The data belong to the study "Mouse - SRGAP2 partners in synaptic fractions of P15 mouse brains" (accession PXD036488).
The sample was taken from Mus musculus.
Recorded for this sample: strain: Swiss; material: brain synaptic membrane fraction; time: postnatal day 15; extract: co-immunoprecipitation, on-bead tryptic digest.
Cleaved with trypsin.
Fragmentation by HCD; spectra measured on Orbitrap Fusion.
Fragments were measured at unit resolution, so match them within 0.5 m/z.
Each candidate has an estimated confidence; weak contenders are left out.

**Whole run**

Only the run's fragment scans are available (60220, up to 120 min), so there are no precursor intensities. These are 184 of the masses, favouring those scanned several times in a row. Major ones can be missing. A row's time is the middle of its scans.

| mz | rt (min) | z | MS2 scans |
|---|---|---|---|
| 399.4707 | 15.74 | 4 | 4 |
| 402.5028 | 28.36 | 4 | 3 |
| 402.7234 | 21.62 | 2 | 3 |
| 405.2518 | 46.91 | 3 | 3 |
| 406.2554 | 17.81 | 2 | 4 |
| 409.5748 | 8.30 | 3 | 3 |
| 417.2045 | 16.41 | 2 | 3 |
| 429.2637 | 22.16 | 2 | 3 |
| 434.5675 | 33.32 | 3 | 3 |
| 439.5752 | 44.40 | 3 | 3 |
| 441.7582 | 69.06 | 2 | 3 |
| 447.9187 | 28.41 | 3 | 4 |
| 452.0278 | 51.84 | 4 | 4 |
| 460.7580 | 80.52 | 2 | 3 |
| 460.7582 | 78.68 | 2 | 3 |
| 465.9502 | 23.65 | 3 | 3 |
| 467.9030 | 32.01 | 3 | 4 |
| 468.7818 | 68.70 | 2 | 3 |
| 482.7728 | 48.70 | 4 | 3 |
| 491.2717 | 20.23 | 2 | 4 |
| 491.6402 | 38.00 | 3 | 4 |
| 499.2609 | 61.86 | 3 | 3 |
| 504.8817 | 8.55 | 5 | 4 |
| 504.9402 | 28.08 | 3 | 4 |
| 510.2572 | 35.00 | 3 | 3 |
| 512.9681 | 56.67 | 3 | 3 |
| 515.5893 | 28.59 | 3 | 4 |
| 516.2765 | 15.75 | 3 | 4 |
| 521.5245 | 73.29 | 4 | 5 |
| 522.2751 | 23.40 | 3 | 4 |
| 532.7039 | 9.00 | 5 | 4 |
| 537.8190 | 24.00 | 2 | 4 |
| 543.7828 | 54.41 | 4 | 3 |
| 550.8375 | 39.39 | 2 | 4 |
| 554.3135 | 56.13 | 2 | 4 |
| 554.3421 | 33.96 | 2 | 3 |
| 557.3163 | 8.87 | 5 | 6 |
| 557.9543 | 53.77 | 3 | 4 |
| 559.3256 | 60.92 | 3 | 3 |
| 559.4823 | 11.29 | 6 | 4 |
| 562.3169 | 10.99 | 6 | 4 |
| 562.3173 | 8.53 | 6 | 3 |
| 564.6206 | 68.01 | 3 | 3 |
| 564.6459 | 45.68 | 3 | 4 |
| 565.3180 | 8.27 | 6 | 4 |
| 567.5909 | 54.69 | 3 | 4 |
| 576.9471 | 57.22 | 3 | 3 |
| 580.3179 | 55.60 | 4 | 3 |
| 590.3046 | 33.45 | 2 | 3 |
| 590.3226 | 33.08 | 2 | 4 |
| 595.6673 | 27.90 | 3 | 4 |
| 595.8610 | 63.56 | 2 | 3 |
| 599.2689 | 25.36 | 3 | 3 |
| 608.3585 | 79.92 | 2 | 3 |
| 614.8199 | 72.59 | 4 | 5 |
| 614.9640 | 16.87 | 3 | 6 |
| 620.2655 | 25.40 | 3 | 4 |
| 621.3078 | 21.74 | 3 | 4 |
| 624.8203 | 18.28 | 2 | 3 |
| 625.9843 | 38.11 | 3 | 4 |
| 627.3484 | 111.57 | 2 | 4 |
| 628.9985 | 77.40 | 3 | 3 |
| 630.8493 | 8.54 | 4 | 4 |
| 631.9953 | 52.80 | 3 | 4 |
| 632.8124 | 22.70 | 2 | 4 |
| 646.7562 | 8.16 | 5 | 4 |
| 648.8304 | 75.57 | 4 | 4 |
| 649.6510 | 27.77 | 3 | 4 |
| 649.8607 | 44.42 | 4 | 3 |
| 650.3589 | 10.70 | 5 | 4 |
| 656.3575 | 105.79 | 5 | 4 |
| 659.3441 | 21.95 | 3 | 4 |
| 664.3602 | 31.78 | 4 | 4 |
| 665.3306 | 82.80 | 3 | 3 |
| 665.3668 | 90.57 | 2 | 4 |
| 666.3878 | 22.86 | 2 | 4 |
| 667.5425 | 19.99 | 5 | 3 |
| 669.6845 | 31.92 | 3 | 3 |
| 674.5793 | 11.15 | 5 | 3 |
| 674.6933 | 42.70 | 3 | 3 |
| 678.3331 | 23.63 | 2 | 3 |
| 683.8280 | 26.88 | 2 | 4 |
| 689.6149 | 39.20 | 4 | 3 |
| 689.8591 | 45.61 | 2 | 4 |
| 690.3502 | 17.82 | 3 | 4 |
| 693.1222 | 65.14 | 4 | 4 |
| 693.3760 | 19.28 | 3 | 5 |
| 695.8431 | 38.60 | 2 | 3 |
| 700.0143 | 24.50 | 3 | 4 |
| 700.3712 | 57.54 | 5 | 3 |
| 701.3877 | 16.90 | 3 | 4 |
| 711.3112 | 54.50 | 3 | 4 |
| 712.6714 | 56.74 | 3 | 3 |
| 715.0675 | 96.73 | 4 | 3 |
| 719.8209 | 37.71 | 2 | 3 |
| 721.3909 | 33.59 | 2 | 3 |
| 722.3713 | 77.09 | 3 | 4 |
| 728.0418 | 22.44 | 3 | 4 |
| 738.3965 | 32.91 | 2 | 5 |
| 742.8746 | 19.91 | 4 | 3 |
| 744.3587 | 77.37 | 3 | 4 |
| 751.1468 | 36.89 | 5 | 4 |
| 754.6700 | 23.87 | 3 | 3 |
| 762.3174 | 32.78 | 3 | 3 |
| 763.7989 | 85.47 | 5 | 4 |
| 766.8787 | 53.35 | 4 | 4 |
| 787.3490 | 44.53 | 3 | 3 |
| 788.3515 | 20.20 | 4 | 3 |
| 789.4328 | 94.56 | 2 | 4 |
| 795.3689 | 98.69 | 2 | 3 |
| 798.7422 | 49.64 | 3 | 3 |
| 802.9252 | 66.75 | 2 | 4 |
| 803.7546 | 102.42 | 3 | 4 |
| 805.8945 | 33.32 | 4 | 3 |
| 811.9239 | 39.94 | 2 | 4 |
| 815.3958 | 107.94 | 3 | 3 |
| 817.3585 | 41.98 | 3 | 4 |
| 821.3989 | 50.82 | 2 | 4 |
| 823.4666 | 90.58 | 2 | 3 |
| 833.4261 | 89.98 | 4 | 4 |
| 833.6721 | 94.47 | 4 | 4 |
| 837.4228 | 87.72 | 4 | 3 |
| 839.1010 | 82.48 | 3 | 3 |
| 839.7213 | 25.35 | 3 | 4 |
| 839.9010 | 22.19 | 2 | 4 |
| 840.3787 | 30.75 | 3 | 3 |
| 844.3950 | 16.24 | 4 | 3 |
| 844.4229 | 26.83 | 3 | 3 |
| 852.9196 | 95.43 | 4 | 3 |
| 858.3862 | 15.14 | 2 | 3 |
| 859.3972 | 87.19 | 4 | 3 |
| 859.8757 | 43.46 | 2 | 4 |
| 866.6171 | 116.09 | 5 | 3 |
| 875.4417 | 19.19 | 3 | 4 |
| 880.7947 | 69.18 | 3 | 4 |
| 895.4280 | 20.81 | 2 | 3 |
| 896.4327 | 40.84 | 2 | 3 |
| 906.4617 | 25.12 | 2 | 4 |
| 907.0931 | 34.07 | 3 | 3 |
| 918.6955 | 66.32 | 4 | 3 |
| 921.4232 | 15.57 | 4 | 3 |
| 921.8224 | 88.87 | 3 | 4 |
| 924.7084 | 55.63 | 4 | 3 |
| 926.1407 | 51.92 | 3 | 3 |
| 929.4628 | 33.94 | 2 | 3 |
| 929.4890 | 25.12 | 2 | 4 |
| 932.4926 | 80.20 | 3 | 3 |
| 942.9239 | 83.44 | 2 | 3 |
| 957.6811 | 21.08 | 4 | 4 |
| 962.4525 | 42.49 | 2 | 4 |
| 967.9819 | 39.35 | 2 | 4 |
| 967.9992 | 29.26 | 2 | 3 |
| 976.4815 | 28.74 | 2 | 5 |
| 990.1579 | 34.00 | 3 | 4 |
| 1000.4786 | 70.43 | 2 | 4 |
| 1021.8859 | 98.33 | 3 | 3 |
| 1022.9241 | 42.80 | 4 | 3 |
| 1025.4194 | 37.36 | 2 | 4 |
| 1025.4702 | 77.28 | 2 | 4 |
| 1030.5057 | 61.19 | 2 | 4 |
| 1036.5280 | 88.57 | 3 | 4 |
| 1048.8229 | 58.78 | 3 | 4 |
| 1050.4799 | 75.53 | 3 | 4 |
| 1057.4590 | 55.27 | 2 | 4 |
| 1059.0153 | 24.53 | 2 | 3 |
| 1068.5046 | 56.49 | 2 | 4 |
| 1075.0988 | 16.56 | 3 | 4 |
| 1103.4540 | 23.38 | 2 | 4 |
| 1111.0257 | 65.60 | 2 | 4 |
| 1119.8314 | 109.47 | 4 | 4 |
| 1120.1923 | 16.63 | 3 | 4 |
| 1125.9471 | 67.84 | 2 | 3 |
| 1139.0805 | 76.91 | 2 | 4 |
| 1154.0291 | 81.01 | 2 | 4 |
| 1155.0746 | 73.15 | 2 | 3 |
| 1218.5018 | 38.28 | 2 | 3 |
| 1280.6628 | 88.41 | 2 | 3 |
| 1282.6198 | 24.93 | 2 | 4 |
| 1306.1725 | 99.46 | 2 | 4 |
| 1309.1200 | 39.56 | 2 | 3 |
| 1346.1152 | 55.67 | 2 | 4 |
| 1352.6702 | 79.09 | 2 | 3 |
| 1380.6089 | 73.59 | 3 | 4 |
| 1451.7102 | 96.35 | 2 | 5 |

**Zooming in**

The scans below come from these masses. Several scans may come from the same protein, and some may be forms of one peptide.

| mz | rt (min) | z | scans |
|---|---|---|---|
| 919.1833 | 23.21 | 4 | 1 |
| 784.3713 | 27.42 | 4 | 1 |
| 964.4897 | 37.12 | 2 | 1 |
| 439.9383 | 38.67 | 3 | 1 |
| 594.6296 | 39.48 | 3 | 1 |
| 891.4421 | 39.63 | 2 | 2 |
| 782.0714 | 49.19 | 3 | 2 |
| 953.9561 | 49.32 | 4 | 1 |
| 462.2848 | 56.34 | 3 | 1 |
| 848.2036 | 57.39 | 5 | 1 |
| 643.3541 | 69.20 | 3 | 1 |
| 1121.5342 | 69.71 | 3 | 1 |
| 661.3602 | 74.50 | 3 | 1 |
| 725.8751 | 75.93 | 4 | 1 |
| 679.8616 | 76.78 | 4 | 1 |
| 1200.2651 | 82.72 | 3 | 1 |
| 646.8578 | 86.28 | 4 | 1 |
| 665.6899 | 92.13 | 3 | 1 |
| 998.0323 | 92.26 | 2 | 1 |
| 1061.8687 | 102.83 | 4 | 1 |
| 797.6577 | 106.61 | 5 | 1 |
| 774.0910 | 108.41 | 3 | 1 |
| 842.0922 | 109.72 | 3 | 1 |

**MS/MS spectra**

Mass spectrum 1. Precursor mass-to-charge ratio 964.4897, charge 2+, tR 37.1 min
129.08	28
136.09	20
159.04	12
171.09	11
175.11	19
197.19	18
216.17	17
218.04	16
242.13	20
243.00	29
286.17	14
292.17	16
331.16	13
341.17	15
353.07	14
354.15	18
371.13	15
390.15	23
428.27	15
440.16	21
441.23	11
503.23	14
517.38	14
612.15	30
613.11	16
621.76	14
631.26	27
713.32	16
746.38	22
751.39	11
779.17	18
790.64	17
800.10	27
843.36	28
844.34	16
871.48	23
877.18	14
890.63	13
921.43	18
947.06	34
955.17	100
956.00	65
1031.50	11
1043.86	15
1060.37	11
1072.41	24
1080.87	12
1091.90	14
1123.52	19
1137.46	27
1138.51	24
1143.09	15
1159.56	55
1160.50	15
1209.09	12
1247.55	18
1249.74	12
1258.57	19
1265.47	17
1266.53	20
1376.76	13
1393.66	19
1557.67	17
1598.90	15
Assignments: 218.04 [y2 +AK]; 331.16 [y3 +I]; 713.32 [y7]; 871.48 [y9 +GT]; 1072.41 [y11 +SN]; 1159.56 [y12 +S]; 1258.57 [y13 +V]; 751.39 [y15++ +NE]; 800.10 [y16++ +P]; 843.36 [y17++ +S]; 243.00 [b3 +NGA]; 129.08 [y1-H2O]; 955.17 [p-H2O++]; 1160.50 [y12 M+1]
Best match: NGASPNEVSSNGTTPLAIAK - confident, 99%

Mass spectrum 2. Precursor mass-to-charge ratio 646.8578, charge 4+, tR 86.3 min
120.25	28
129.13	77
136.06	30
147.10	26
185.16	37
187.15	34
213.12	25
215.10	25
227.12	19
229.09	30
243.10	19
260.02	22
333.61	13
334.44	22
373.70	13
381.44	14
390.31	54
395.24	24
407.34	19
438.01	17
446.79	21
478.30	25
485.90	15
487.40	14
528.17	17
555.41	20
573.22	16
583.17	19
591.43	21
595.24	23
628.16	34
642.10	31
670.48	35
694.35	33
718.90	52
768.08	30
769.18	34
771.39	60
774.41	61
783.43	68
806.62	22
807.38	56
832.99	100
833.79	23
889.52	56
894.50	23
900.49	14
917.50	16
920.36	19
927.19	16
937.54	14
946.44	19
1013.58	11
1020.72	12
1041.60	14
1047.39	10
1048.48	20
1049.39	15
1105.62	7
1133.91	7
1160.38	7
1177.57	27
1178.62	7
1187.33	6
Assignments: 147.10 [y1 +K]; 260.02 [y2 +L]; 407.34 [y3 +F]; 478.30 [y4 +A]; 591.43 [y5 +I]; 1048.48 [y9]; 1177.57 [y10 +E]; 718.90 [y12++ +MK]; 783.43 [y13++ +E]; 832.99 [y14++ +V]; 889.52 [y15++ +L]; 946.44 [y16++ +L]; 1160.38 [y20++]; 395.24 [b3 +HKE]; 595.24 [b5 +LS]; 694.35 [b6 +V]; 807.38 [b7 +L]; 769.18 [b13++]; 129.13 [y1-H2O]; 243.10 [y2-NH3]; 1049.39 [y9 M+1]; 1178.62 [y10 M+1]
Best match: HKELSVLLVEMKEAQEEIAFLK - confident, 99%

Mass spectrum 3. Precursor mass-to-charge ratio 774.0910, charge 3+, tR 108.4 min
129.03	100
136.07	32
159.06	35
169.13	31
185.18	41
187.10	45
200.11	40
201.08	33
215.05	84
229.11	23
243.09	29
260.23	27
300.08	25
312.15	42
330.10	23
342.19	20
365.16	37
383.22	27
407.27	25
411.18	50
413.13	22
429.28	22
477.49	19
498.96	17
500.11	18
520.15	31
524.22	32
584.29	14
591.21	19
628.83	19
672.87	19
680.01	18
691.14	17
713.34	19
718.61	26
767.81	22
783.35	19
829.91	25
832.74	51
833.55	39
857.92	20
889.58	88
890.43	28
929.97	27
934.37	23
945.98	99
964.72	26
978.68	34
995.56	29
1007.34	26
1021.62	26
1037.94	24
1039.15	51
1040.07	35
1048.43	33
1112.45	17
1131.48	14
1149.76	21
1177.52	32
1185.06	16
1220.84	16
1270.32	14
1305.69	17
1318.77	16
Assignments: 260.23 [y2 +LK]; 407.27 [y3 +F]; 591.21 [y5 +IA]; 1048.43 [y9]; 1177.52 [y10 +E]; 1305.69 [y11 +K]; 718.61 [y12++ +M]; 783.35 [y13++ +E]; 832.74 [y14++ +V]; 889.58 [y15++ +L]; 945.98 [y16++ +L]; 995.56 [y17++ +V]; 1039.15 [y18++ +S]; 243.09 [b2 +EL]; 330.10 [b3 +S]; 429.28 [b4 +V]; 129.03 [y1-H2O]; 312.15 [b3-H2O]; 411.18 [b4-H2O]; 524.22 [b5-H2O]; 1021.62 [b18-H2O++]; 215.05 [a2]; 767.81 [p-H2O+++]
Best match: ELSVLLVEMKEAQEEIAFLK picked at isotope +1 - confident, 99%

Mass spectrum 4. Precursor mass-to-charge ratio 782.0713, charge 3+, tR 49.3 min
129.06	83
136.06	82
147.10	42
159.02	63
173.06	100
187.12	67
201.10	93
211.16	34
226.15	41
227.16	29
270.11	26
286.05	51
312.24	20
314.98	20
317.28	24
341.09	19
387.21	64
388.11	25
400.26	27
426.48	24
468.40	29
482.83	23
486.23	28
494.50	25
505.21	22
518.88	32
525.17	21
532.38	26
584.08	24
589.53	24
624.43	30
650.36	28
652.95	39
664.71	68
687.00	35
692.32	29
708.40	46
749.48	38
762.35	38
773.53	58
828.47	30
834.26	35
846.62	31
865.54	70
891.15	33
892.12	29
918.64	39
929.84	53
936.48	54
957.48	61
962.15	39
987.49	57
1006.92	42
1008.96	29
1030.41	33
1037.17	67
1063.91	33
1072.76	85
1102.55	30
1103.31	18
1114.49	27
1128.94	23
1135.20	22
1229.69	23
Assignments: 147.10 [y1 +K]; 317.28 [y3 +LG]; 987.49 [y9]; 494.50 [y9++]; 1229.69 [y11 +QN]; 664.71 [y12++ +V]; 708.40 [y13++ +S]; 865.54 [y16++ +SQV]; 1037.17 [y19++ +DVE]; 1072.76 [y20++ +A]; 1128.94 [y21++ +L]; 201.10 [b2 +SL]; 387.21 [b4 +AD]; 486.23 [b5 +V]; 129.06 [y1-H2O]; 173.06 [a2]; 929.84 [y17++ or b17++]
Best match: SLADVESQVSVQNQEKDAVLGK - confident, 99%

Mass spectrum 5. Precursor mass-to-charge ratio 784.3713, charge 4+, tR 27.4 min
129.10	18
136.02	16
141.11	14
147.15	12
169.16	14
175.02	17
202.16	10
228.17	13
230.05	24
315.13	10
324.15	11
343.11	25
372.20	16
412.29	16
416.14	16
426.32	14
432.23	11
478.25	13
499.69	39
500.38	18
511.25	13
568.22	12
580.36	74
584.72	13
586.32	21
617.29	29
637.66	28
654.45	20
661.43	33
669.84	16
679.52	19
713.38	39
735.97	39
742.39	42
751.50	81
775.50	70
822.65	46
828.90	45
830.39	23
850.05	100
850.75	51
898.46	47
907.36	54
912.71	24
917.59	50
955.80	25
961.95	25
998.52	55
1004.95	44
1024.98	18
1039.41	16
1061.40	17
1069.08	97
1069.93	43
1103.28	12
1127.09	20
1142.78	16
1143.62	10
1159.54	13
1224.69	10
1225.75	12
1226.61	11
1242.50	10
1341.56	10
Assignments: 147.15 [y1 +K]; 432.23 [y4 +GLD]; 372.20 [y7++ +PTI]; 830.39 [y8 +S]; 998.52 [y10 +PA]; 499.69 [y10++]; 1224.69 [y12 +PE]; 661.43 [y13++ +P]; 1142.78 [y22++]; 617.29 [b5]; 426.32 [b7++ +PH]; 907.36 [b16++]; 955.80 [b17++ +P]; 1069.08 [b19++ +PE]; 713.38 [b19+++]; 129.10 [y1-H2O]; 898.46 [b16-H2O++]; 136.02 [Imm-Y]
Best match: YPRAEPHSEDDSRDASPPEPASPTIGLDK - probable, 90%

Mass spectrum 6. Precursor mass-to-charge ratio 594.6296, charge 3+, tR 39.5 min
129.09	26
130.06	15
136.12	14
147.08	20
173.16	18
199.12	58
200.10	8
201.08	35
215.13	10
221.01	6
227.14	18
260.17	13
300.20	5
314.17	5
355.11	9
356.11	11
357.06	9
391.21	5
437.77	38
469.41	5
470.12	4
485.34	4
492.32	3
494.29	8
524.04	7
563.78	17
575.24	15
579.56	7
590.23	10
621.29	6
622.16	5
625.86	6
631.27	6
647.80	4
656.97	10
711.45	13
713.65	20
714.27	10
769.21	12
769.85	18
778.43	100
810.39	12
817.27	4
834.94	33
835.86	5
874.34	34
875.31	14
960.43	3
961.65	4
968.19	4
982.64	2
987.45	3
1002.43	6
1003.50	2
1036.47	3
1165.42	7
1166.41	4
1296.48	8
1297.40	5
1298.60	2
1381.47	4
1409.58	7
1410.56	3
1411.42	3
Assignments: 147.08 [y1 +K]; 260.17 [y2 +L]; 391.21 [y3 +M]; 563.78 [y9++]; 621.29 [y10++ +D]; 656.97 [y11++ +A]; 713.65 [y12++ +N]; 778.43 [y13++ +E]; 834.94 [y14++ +L]; 227.14 [b2 +LL]; 356.11 [b3 +E]; 470.12 [b4 +N]; 129.09 [y1-H2O]; 647.80 [y11-H2O++]; 1409.58 [y12-NH3]; 199.12 [a2]; 136.12 [Imm-Y]; 1410.56 [y12-NH3 M+1]
Best match: LLENADDREATYMLK - confident, 99%

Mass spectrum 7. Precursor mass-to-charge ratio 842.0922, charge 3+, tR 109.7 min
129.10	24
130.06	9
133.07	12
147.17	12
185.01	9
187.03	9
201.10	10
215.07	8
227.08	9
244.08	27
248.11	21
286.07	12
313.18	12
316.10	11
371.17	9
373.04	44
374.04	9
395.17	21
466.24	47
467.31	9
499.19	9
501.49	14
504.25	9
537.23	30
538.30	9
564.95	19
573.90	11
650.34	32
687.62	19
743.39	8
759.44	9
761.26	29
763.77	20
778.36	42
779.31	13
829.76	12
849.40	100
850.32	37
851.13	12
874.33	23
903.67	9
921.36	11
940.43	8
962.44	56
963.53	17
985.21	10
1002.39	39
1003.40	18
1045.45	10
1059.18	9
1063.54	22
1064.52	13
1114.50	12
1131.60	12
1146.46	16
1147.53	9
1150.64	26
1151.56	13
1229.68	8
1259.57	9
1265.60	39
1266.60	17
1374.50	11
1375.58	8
Assignments: 147.17 [y1 +K]; 248.11 [y2 +T]; 395.17 [y3 +F]; 466.24 [y4 +A]; 537.23 [y5 +A]; 650.34 [y6 +L]; 778.36 [y7 +Q]; 849.40 [y8 +A]; 962.44 [y9 +L]; 1063.54 [y10 +T]; 1150.64 [y11 +S]; 1265.60 [y12 +D]; 244.08 [b2 +DQ]; 373.04 [b3 +E]; 504.25 [b4 +M]; 761.26 [b6 +KE]; 874.33 [b7 +L]; 1002.39 [b8 +Q]; 1146.46 [b10 +GS]; 573.90 [b10++]; 1259.57 [b11 +L]; 1374.50 [b12 +D]; 687.62 [b12++]; 129.10 [y1-H2O]; 227.08 [b2-NH3]; 743.39 [b6-H2O]; 374.04 [b3 M+1]; 467.31 [y4 M+1]; 538.30 [y5 M+1]; 779.31 [y7 M+1]; 850.32 [y8 M+1]; 963.53 [y9 M+1]; 1003.40 [b8 M+1]; 1064.52 [y10 M+1]; 1147.53 [b10 M+1]; 1151.56 [y11 M+1]; 1266.60 [y12 M+1]; 1375.58 [b12 M+1]
Best match: DQEMKELQGSLDSTLAQLAAFTK - confident, 99%

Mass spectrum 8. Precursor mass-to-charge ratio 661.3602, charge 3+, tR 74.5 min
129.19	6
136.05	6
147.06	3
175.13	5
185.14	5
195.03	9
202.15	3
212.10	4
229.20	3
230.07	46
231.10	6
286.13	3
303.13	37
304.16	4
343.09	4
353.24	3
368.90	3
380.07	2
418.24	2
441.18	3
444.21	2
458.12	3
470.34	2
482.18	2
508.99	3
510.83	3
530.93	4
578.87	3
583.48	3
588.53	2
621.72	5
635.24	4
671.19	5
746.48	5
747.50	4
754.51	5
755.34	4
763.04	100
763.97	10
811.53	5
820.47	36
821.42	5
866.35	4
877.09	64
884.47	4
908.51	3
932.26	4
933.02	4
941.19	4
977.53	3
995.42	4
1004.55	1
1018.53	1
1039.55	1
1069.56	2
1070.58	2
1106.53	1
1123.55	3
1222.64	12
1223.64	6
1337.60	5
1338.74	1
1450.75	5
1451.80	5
Assignments: 175.13 [y1 +R]; 303.13 [y2 +Q]; 418.24 [y3 +D]; 578.87 [y9++]; 671.19 [y11++ +AL]; 763.04 [y13++ +PS]; 820.47 [y14++ +D]; 877.09 [y15++ +I]; 941.19 [y16++ +Q]; 230.07 [b2 +TQ]; 343.09 [b3 +I]; 458.12 [b4 +D]; 286.13 [y2-NH3]; 212.10 [b2-H2O]; 441.18 [b4-NH3]; 908.51 [b9-NH3]; 202.15 [a2]
Best match: TQIDPSALVQRLELDQR - confident, 99%

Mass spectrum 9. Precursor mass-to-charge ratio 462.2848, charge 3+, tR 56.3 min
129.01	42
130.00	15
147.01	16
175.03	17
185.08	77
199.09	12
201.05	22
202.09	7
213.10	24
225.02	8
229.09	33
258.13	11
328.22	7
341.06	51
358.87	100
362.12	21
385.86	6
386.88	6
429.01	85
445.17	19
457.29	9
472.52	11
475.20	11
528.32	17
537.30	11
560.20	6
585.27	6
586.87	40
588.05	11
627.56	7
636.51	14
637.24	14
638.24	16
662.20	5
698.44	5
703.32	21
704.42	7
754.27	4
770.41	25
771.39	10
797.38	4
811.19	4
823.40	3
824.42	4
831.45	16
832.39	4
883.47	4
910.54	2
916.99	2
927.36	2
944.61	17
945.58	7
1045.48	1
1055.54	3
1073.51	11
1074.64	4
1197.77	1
Assignments: 147.01 [y1 +K]; 362.12 [y3 +SQ]; 475.20 [y4 +I]; 703.32 [y6 +DI]; 831.45 [y7 +K]; 944.61 [y8 +L]; 472.52 [y8++]; 1073.51 [y9 +E]; 537.30 [y9++]; 358.87 [y9+++]; 586.87 [y10++ +V]; 636.51 [y11++ +V]; 213.10 [b2 +LV]; 797.38 [b7]; 910.54 [b8 +I]; 129.01 [y1-H2O]; 258.13 [y2-NH3]; 457.29 [y4-H2O]; 1055.54 [y9-H2O]; 528.32 [y9-H2O++]; 185.08 [a2]; 704.42 [y6 M+1]; 832.39 [y7 M+1]; 945.58 [y8 M+1]; 1074.64 [y9 M+1]
Best match: LVVELKDIISQK - confident, 99%

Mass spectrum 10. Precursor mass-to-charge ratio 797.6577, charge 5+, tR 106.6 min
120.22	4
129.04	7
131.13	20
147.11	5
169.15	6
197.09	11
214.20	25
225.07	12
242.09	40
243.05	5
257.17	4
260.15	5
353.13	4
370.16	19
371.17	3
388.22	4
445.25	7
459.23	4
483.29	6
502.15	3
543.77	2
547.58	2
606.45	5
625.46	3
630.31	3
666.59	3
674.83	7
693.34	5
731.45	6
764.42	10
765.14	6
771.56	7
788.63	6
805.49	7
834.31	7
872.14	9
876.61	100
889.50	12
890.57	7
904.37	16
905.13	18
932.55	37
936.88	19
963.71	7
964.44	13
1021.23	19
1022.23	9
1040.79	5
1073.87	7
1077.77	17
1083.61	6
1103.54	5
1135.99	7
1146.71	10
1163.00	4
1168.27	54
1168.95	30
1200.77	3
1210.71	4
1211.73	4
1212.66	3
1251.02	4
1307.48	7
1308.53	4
Assignments: 147.11 [y1 +K]; 260.15 [y2 +L]; 388.22 [y3 +Q]; 459.23 [y4 +A]; 606.45 [y5 +F]; 693.34 [y6 +S]; 889.50 [y8 +PV]; 445.25 [y8++]; 1103.54 [y10 +TL]; 764.42 [y20+++]; 1168.27 [y31+++]; 242.09 [b2 +LQ]; 370.16 [b3 +Q]; 483.29 [b4 +L]; 129.04 [y1-H2O]; 225.07 [b2-NH3]; 353.13 [b3-NH3]; 214.20 [a2]; 1021.23 [y18++ or b18-H2O++]; 1077.77 [y19++ or b19-H2O++]; 120.22 [Imm-F]; 890.57 [y8 M+1]
Best match: LQQLPADFGRLVNLQHLDLLNNRLVTLPVSFAQLK - confident, 99%

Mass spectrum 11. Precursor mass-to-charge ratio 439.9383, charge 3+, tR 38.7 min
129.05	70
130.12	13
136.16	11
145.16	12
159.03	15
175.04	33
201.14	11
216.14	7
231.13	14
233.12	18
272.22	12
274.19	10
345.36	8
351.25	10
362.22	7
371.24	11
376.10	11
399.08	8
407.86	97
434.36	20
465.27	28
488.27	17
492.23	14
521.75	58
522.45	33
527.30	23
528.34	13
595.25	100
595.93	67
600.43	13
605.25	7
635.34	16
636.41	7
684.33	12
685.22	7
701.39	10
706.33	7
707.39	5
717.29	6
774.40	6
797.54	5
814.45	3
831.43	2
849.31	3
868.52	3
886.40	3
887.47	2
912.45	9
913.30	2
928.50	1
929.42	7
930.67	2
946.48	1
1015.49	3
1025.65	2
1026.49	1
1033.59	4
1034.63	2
Assignments: 175.04 [y1 +R]; 701.39 [y6]; 351.25 [y6++]; 814.45 [y7 +L]; 407.86 [y7++]; 272.22 [y7+++]; 929.42 [y8 +D]; 465.27 [y8++]; 521.75 [y9++ +L]; 595.25 [y10++ +F]; 527.30 [y4-H2O]; 684.33 [y6-NH3]; 797.54 [y7-NH3]; 912.45 [y8-NH3]; 1025.65 [y9-NH3]; 371.24 [b3-H2O]; 685.22 [y6-NH3 M+1]; 913.30 [y8-NH3 M+1]; 1026.49 [y9-NH3 M+1]
Best match: KFLDLGVTLRR - confident, 99%

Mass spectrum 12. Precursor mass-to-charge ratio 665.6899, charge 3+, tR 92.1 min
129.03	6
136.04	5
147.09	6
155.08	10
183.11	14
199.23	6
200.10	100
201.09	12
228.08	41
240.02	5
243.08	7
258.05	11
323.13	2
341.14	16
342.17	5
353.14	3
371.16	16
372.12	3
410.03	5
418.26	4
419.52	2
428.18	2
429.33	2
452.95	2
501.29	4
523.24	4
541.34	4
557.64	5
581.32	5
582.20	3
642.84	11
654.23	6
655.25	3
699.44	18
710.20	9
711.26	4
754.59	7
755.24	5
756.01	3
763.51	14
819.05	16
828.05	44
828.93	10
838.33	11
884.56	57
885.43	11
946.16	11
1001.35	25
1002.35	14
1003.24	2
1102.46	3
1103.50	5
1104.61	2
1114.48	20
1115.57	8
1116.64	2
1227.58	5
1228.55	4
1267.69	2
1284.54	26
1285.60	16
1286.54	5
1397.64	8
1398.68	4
Assignments: 147.09 [y1 +K]; 418.26 [y3 +RD]; 710.20 [y5 +EY]; 838.33 [y6 +Q]; 419.52 [y6++]; 1001.35 [y7 +Y]; 501.29 [y7++]; 1114.48 [y8 +L]; 557.64 [y8++]; 1227.58 [y9 +L]; 1284.54 [y10 +G]; 642.84 [y10++]; 1397.64 [y11 +I]; 699.44 [y11++]; 763.51 [y12++ +Q]; 828.05 [y13++ +E]; 884.56 [y14++ +I]; 228.08 [b2 +NL]; 341.14 [b3 +I]; 129.03 [y1-H2O]; 819.05 [y13-H2O++]; 323.13 [b3-H2O]; 1267.69 [b11-H2O]; 200.10 [a2]; 136.04 [Imm-Y]; 1002.35 [y7 M+1]; 1115.57 [y8 M+1]; 1228.55 [y9 M+1]; 1398.68 [y11 M+1]
Best match: NLIEQIGLLYQEYRDK - confident, 99%

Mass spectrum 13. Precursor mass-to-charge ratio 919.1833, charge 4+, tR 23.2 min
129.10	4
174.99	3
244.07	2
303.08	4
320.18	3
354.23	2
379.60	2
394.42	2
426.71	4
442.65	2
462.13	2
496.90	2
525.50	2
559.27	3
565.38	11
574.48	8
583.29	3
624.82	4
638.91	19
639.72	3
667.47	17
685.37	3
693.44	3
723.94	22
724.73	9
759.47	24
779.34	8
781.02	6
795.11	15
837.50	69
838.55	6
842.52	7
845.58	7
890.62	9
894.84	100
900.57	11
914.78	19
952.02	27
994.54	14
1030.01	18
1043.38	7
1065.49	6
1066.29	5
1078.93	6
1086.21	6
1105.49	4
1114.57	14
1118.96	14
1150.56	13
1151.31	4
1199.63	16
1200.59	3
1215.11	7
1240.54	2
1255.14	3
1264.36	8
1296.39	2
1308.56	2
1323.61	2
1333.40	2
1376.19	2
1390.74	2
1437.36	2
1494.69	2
Assignments: 779.34 [y7]; 583.29 [y11++]; 1323.61 [y13 +SA]; 1078.93 [y21++]; 1114.57 [y22++ +A]; 1199.63 [y24++ +GL]; 1264.36 [y25++ +E]; 1118.96 [y33+++]; 320.18 [b2 +YR]; 426.71 [b7++]; 638.91 [b11++]; 723.94 [b13++ +GL]; 759.47 [b14++ +A]; 795.11 [b15++ +A]; 845.58 [b16++ +T]; 1390.74 [b27++]; 900.57 [y18-H3PO4++]; 994.54 [y20-H3PO4++]; 1030.01 [y21-H3PO4++]; 1065.49 [y22-H3PO4++]; 1150.56 [y24-H3PO4++]; 1215.11 [y25-H3PO4++]; 565.38 [b10-H2O++]; 952.02 [b19-H3PO4++]; 667.47 [b5 or b12++]; 837.50 [b24+++ or y16++]; 894.84 [p-H3PO4++++]; 914.78 [p-H2O++++]
Best match: YRPLHNAASHEGLAATSGS[+79.9663]PPRSAPSSDSSPSFVR - probable, 95%

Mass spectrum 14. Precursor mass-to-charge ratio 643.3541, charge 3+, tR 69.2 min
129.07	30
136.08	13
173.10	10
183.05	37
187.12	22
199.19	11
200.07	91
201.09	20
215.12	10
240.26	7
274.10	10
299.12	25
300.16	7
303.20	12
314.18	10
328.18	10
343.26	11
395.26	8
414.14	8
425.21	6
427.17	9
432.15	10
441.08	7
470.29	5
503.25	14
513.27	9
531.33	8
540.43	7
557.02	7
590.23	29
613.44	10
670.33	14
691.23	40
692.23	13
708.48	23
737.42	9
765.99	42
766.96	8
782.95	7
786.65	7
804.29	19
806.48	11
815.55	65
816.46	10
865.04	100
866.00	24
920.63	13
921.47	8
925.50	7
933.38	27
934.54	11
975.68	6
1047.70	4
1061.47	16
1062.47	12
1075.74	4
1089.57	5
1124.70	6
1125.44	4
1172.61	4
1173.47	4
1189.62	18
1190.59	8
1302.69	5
Assignments: 303.20 [y2 +QR]; 432.15 [y3 +E]; 503.25 [y4 +A]; 590.23 [y5 +S]; 691.23 [y6 +T]; 804.29 [y7 +L]; 933.38 [y8 +E]; 1061.47 [y9 +K]; 531.33 [y9++]; 1189.62 [y10 +Q]; 1302.69 [y11 +L]; 708.48 [y12++ +L]; 765.99 [y13++ +D]; 815.55 [y14++ +V]; 865.04 [y15++ +V]; 200.07 [b2 +AQ]; 299.12 [b3 +V]; 513.27 [b5 +VD]; 1124.70 [b10]; 670.33 [b12++ +LT]; 414.14 [y3-H2O]; 1172.61 [y10-NH3]; 806.48 [y14-H2O++]; 183.05 [b2-NH3]; 425.21 [b8-H2O++]; 692.23 [y6 M+1]; 934.54 [y8 M+1]; 1062.47 [y9 M+1]; 1173.47 [y10-NH3 M+1]; 1190.59 [y10 M+1]
Best match: AQVVDLLQKELTSAEQR - confident, 99%

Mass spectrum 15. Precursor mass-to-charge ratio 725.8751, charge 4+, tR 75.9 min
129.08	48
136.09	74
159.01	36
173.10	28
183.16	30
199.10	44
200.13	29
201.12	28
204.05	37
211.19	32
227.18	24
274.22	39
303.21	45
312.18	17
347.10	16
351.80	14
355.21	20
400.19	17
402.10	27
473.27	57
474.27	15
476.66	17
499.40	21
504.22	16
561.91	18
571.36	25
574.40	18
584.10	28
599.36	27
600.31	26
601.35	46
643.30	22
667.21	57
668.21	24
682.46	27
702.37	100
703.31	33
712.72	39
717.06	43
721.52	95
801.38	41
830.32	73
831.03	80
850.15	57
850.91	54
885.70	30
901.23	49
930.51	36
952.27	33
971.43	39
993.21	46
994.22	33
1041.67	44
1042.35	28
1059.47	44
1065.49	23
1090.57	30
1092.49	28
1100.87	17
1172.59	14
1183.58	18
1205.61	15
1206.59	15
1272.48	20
Assignments: 204.05 [y2 +GK]; 303.21 [y3 +V]; 402.10 [y4 +V]; 473.27 [y5 +A]; 601.35 [y6 +Q]; 702.37 [y7 +T]; 351.80 [y7++]; 801.38 [y8 +V]; 930.51 [y9 +E]; 1059.47 [y10 +E]; 1172.59 [y11 +I]; 1100.87 [y20++]; 901.23 [y25+++]; 400.19 [b4]; 830.32 [b8]; 129.08 [y1-H2O]; 1272.48 [b12-NH3]; 1205.61 [b22-H2O++]; 721.52 [p-H2O++++]; 474.27 [y5 M+1]; 703.31 [y7 M+1]
Best match: QASLEATEKSDEPKDVIEEVTQAVVGK - confident, 98%

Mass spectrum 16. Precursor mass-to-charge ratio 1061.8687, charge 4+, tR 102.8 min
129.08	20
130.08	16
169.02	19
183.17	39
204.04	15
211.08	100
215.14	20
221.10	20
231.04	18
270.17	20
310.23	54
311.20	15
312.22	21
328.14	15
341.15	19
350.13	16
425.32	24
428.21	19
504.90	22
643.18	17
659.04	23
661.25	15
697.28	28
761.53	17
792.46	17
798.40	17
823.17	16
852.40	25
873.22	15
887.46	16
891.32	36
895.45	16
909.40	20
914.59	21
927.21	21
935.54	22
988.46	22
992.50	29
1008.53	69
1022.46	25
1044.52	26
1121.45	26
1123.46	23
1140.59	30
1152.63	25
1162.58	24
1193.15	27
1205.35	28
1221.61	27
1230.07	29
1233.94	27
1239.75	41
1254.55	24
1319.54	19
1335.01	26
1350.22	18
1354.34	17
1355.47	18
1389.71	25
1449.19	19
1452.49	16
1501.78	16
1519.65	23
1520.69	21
Assignments: none
Best match: unassigned

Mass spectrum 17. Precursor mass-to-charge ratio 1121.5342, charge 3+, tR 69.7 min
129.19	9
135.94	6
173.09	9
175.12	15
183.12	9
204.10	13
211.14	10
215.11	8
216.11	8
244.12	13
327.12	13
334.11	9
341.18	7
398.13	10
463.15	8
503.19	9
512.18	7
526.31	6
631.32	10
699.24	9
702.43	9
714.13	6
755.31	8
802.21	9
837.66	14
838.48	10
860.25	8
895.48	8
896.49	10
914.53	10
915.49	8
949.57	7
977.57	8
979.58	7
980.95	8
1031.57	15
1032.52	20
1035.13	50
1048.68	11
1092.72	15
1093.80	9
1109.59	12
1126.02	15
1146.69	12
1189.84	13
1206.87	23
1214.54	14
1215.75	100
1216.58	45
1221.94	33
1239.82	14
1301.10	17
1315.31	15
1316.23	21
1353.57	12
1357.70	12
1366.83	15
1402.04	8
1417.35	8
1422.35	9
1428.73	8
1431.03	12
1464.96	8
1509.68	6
Assignments: 175.12 [y1 +R]; 702.43 [y6]; 1031.57 [y9 +ETV]; 1109.59 [y20++]; 1215.75 [y22++ +PD]; 1509.68 [y28++]; 244.12 [b2 +NE]; 503.19 [b5 +TAS]; 1357.70 [b13]; 526.31 [y4-H2O]; 327.12 [b3-H2O]; 398.13 [b4-H2O]; 714.13 [b7-H2O]; 914.53 [b9-H2O]; 977.57 [b19-H2O++]; 1092.72 [b21-H2O++]; 1221.94 [b23-H2O++]; 216.11 [a2 or y3++]; 631.32 [y5 or b6]
Best match: NETASQTSLPDVNNEGDQAVMEETVASLQKR picked at isotope +1 - probable, 85%

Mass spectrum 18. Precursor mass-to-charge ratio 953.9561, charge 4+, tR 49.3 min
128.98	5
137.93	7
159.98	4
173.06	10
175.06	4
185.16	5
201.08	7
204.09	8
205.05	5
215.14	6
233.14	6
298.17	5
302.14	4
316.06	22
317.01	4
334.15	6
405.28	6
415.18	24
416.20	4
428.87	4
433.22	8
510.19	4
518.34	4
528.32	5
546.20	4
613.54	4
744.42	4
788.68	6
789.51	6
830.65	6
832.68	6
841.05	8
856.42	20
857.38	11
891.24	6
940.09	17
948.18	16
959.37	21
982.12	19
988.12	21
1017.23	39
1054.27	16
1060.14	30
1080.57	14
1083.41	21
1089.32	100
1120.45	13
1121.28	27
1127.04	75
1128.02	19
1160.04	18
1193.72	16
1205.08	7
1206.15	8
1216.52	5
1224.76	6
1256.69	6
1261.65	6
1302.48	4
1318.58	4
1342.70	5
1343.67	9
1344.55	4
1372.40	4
Assignments: 175.06 [y1 +R]; 856.42 [y8]; 428.87 [y8++]; 1256.69 [y12]; 1343.67 [y13 +S]; 841.05 [y16++ +SHL]; 1261.65 [y24++]; 1318.58 [y25++ +N]; 233.14 [b2 +MT]; 334.15 [b3 +T]; 433.22 [b4 +V]; 546.20 [b5 +L]; 948.18 [b28+++]; 215.14 [b2-H2O]; 316.06 [b3-H2O]; 415.18 [b4-H2O]; 528.32 [b5-H2O]; 744.42 [b7-H2O]; 518.34 [a5]; 416.20 [b4-H2O M+1]; 857.38 [y8 M+1]
Best match: MTTVLSESSGPSNASHSSSRESHLSN[+0.9840]GLDPVAETAIR - likely, 80%

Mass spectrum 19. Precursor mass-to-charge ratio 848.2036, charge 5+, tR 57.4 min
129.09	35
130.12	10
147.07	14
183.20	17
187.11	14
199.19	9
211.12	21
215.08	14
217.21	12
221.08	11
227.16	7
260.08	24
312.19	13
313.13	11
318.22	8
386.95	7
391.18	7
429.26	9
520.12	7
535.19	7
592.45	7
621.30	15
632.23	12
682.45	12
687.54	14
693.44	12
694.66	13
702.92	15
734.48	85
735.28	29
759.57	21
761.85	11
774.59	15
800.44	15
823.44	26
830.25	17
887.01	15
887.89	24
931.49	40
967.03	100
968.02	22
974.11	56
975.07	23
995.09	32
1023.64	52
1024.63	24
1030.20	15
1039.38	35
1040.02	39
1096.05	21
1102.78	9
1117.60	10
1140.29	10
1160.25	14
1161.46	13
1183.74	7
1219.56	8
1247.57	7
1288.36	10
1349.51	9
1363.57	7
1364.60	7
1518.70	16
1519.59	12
Assignments: 147.07 [y1 +K]; 260.08 [y2 +I]; 1518.70 [y14]; 887.89 [y17++ +GAK]; 974.11 [y19++ +GD]; 1039.38 [y20++ +M]; 693.44 [y20+++]; 1096.05 [y21++ +L]; 800.44 [b7]; 823.44 [b15++]; 931.49 [b17++ +SE]; 967.03 [b18++ +A]; 1023.64 [b19++ +I]; 129.09 [y1-H2O]; 1247.57 [y11-H2O]; 199.19 [b2-NH3]; 687.54 [b6 or y20-H2O+++]; 1519.59 [y14 M+1]
Best match: SQERDALSDSAKLEDSEAILMGDGAKPGVSETFSSHDDIK picked at isotope +1 - probable, 90%

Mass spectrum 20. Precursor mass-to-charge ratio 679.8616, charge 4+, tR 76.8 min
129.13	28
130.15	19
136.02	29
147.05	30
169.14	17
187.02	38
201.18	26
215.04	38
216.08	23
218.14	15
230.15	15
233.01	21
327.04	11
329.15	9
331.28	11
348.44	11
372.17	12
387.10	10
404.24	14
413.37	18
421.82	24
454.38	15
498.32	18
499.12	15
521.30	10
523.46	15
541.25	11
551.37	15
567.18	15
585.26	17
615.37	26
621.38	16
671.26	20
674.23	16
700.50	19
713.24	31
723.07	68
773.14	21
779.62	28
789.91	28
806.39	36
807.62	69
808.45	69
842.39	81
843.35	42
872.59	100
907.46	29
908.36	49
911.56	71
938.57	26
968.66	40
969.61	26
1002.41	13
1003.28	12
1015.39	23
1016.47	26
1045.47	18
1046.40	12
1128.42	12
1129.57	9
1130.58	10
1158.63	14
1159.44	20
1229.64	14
Assignments: 147.05 [y1 +K]; 218.14 [y2 +A]; 331.28 [y3 +I]; 1045.47 [y9]; 523.46 [y9++]; 1158.63 [y10 +L]; 1229.64 [y11 +A]; 615.37 [y11++]; 723.07 [y13++ +SQ]; 779.62 [y14++ +L]; 808.45 [y15++ +G]; 872.59 [y16++ +E]; 1002.41 [y18++ +EM]; 498.32 [b4]; 585.26 [b5 +S]; 713.24 [b6 +Q]; 842.39 [b7 +E]; 421.82 [b7++]; 1159.44 [b10 +MEG]; 129.13 [y1-H2O]; 567.18 [b5-H2O]; 843.35 [b7 M+1]; 1046.40 [y9 M+1]
Best match: LRDISQEMEGLSQALSQKELEIAK - confident, 99%

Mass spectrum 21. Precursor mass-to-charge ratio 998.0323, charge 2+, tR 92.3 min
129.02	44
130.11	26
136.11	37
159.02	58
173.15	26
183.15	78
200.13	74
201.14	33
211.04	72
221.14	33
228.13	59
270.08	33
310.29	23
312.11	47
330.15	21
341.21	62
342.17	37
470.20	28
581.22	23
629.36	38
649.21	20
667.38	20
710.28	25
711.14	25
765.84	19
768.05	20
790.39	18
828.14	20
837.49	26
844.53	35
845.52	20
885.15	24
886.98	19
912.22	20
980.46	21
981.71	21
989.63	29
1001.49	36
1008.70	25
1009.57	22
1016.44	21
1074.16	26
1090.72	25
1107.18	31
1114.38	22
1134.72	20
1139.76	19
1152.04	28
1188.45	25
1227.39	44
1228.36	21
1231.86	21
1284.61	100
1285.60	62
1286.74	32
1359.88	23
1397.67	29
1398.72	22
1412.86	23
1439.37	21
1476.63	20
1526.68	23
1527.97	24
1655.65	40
The same neutral mass as scan 12, in a different charge state and at about the same time. Recurring here: scan 12's b3, y5, y7, y8, y9, y10, y11 and y13++.
Assignments: 710.28 [y5]; 1001.49 [y7 +YQ]; 1114.38 [y8 +L]; 1227.39 [y9 +L]; 1284.61 [y10 +G]; 1397.67 [y11 +I]; 828.14 [y13++ +EQ]; 228.13 [b2 +NL]; 341.21 [b3 +I]; 470.20 [b4 +E]; 129.02 [y1-H2O]; 211.04 [b2-NH3]; 200.13 [a2]; 581.22 [y4 or b5-NH3]; 136.11 [Imm-Y]; 1228.36 [y9 M+1]; 1398.72 [y11 M+1]
Best match: NLIEQIGLLYQEYRDK - confident, 99%

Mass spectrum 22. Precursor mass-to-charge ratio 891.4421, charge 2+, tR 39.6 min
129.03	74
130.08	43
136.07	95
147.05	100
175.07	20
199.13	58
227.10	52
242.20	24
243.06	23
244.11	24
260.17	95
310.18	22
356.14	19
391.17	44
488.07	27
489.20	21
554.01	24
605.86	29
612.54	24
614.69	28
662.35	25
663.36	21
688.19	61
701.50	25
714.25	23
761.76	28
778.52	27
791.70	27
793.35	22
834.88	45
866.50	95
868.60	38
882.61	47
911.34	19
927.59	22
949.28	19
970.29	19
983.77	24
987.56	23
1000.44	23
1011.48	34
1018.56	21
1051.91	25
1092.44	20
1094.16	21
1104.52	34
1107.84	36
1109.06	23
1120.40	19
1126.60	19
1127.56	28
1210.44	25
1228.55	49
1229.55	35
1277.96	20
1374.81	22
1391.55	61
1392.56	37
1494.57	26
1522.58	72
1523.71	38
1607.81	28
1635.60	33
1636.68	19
Same neutral mass as scan 6, at another charge and at about the same time. Shared peaks include that scan's b2, b3, y1, y2, y3, y13++ and y14++.
Assignments: 147.05 [y1 +K]; 260.17 [y2 +L]; 391.17 [y3 +M]; 1011.48 [y8]; 1126.60 [y9 +D]; 714.25 [y12++ +NAD]; 778.52 [y13++ +E]; 834.88 [y14++ +L]; 227.10 [b2 +LL]; 356.14 [b3 +E]; 1127.56 [b10]; 1228.55 [b11 +T]; 614.69 [b11++]; 1391.55 [b12 +Y]; 1522.58 [b13 +M]; 761.76 [b13++]; 1635.60 [b14 +L]; 129.03 [y1-H2O]; 242.20 [y2-H2O]; 1210.44 [b11-H2O]; 199.13 [a2]; 882.61 [p-H2O++]; 136.07 [Imm-Y]; 1229.55 [b11 M+1]; 1392.56 [b12 M+1]; 1523.71 [b13 M+1]; 1636.68 [b14 M+1]
Best match: LLENADDREATYMLK - confident, 99%

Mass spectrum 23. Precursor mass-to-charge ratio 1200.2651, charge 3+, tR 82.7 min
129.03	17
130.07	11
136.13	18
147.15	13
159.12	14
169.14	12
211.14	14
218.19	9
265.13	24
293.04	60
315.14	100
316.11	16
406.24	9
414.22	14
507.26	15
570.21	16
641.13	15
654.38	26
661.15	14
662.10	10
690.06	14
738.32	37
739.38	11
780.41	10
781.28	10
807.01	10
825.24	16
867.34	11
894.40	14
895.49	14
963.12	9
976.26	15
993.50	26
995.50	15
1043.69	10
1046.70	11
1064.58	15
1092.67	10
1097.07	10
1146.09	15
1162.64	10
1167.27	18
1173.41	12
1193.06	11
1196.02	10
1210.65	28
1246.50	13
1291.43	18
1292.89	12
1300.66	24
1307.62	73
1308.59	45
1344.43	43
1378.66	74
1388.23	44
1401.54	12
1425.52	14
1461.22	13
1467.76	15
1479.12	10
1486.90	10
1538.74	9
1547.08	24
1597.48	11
Assignments: 147.15 [y1 +K]; 218.19 [y2 +A]; 315.14 [y3 +P]; 414.22 [y4 +V]; 641.13 [y6 +NL]; 738.32 [y7 +P]; 867.34 [y8 +E]; 995.50 [y9 +Q]; 1307.62 [y12 +PSQ]; 654.38 [y12++]; 1378.66 [y13 +A]; 1046.70 [y20++]; 1167.27 [y22++ +LQ]; 1246.50 [y24++ +AS]; 1344.43 [y26++ +PV]; 1461.22 [y28++ +FS]; 1547.08 [y30++ +GN]; 1597.48 [y31++ +T]; 293.04 [b2 +YE]; 406.24 [b3 +L]; 507.26 [b4 +T]; 825.24 [b7 +GNF]; 129.03 [y1-H2O]; 661.15 [b6-NH3]; 894.40 [b8-H2O]; 265.13 [a2]; 1210.65 [y11 or y23++]; 739.38 [y7 M+1]; 1308.59 [y12 M+1]
Best match: YELTGNFSPVASLQHADGFSVAPSQQEPNLVPAK - confident, 99%

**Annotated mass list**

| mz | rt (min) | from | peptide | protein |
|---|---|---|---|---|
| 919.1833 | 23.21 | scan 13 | YRPLHNAASHEGLAATSGS[+79.9663]PPRSAPSSDSSPSFVR | Samd14 |
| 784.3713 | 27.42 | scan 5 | YPRAEPHSEDDSRDASPPEPASPTIGLDK | Samd14 |
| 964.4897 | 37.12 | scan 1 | NGASPNEVSSNGTTPLAIAK | Ank1 |
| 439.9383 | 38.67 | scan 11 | KFLDLGVTLRR | Samd14 |
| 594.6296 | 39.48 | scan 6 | LLENADDREATYMLK | Ngef |
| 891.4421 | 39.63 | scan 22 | LLENADDREATYMLK | Ngef |
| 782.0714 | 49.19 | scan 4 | SLADVESQVSVQNQEKDAVLGK | Golgb1 |
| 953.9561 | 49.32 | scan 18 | MTTVLSESSGPSNASHSSSRESHLSN[+0.9840]GLDPVAETAIR (uncertain) | C2cd2l, if the peptide is right |
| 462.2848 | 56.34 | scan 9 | LVVELKDIISQK | Golgb1 |
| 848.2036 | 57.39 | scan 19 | SQERDALSDSAKLEDSEAILMGDGAKPGVSETFSSHDDIK picked at isotope +1 | Golgb1 |
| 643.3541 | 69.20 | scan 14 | AQVVDLLQKELTSAEQR | Golgb1 |
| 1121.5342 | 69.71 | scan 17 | NETASQTSLPDVNNEGDQAVMEETVASLQKR picked at isotope +1 | Golgb1 |
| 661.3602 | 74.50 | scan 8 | TQIDPSALVQRLELDQR | Slx9 |
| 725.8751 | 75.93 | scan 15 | QASLEATEKSDEPKDVIEEVTQAVVGK | Golgb1 |
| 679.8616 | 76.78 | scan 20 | LRDISQEMEGLSQALSQKELEIAK | Golgb1 |
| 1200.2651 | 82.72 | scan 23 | YELTGNFSPVASLQHADGFSVAPSQQEPNLVPAK | a variant or close relative of Abl2 |
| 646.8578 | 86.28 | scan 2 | HKELSVLLVEMKEAQEEIAFLK | Golgb1 |
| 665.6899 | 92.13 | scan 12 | NLIEQIGLLYQEYRDK | Ngef |
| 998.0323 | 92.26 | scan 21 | NLIEQIGLLYQEYRDK | Ngef |
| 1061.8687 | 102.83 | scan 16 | no label | - |
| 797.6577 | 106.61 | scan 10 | LQQLPADFGRLVNLQHLDLLNNRLVTLPVSFAQLK | Lrrc59 |
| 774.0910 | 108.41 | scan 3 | ELSVLLVEMKEAQEEIAFLK picked at isotope +1 | Golgb1 |
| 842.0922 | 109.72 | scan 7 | DQEMKELQGSLDSTLAQLAAFTK | Golgb1 |

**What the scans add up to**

- Scans 2, 3, 4, 7, 9, 14, 15, 17, 19 and 20: 10 peptides of Golgb1 protein (Golgb1, B2RWW2). These scans cover residues 63-74, 280-296, 454-484, 566-587, 855-878, 1508-1529, 1758-1824 and 2158-2180 of its 3238 residues.
- Scans 5, 11 and 13: 3 peptides of Sterile alpha motif domain-containing protein 14 (Samd14, Q8K070). These scans cover residues 122-156, 158-186 and 191-201 of its 417 residues.
- Scans 6, 12, 21 and 22: 2 peptides of Ephexin-1 (Ngef, Q8CHT1). These scans cover residues 168-183 and 568-582 of its 710 residues.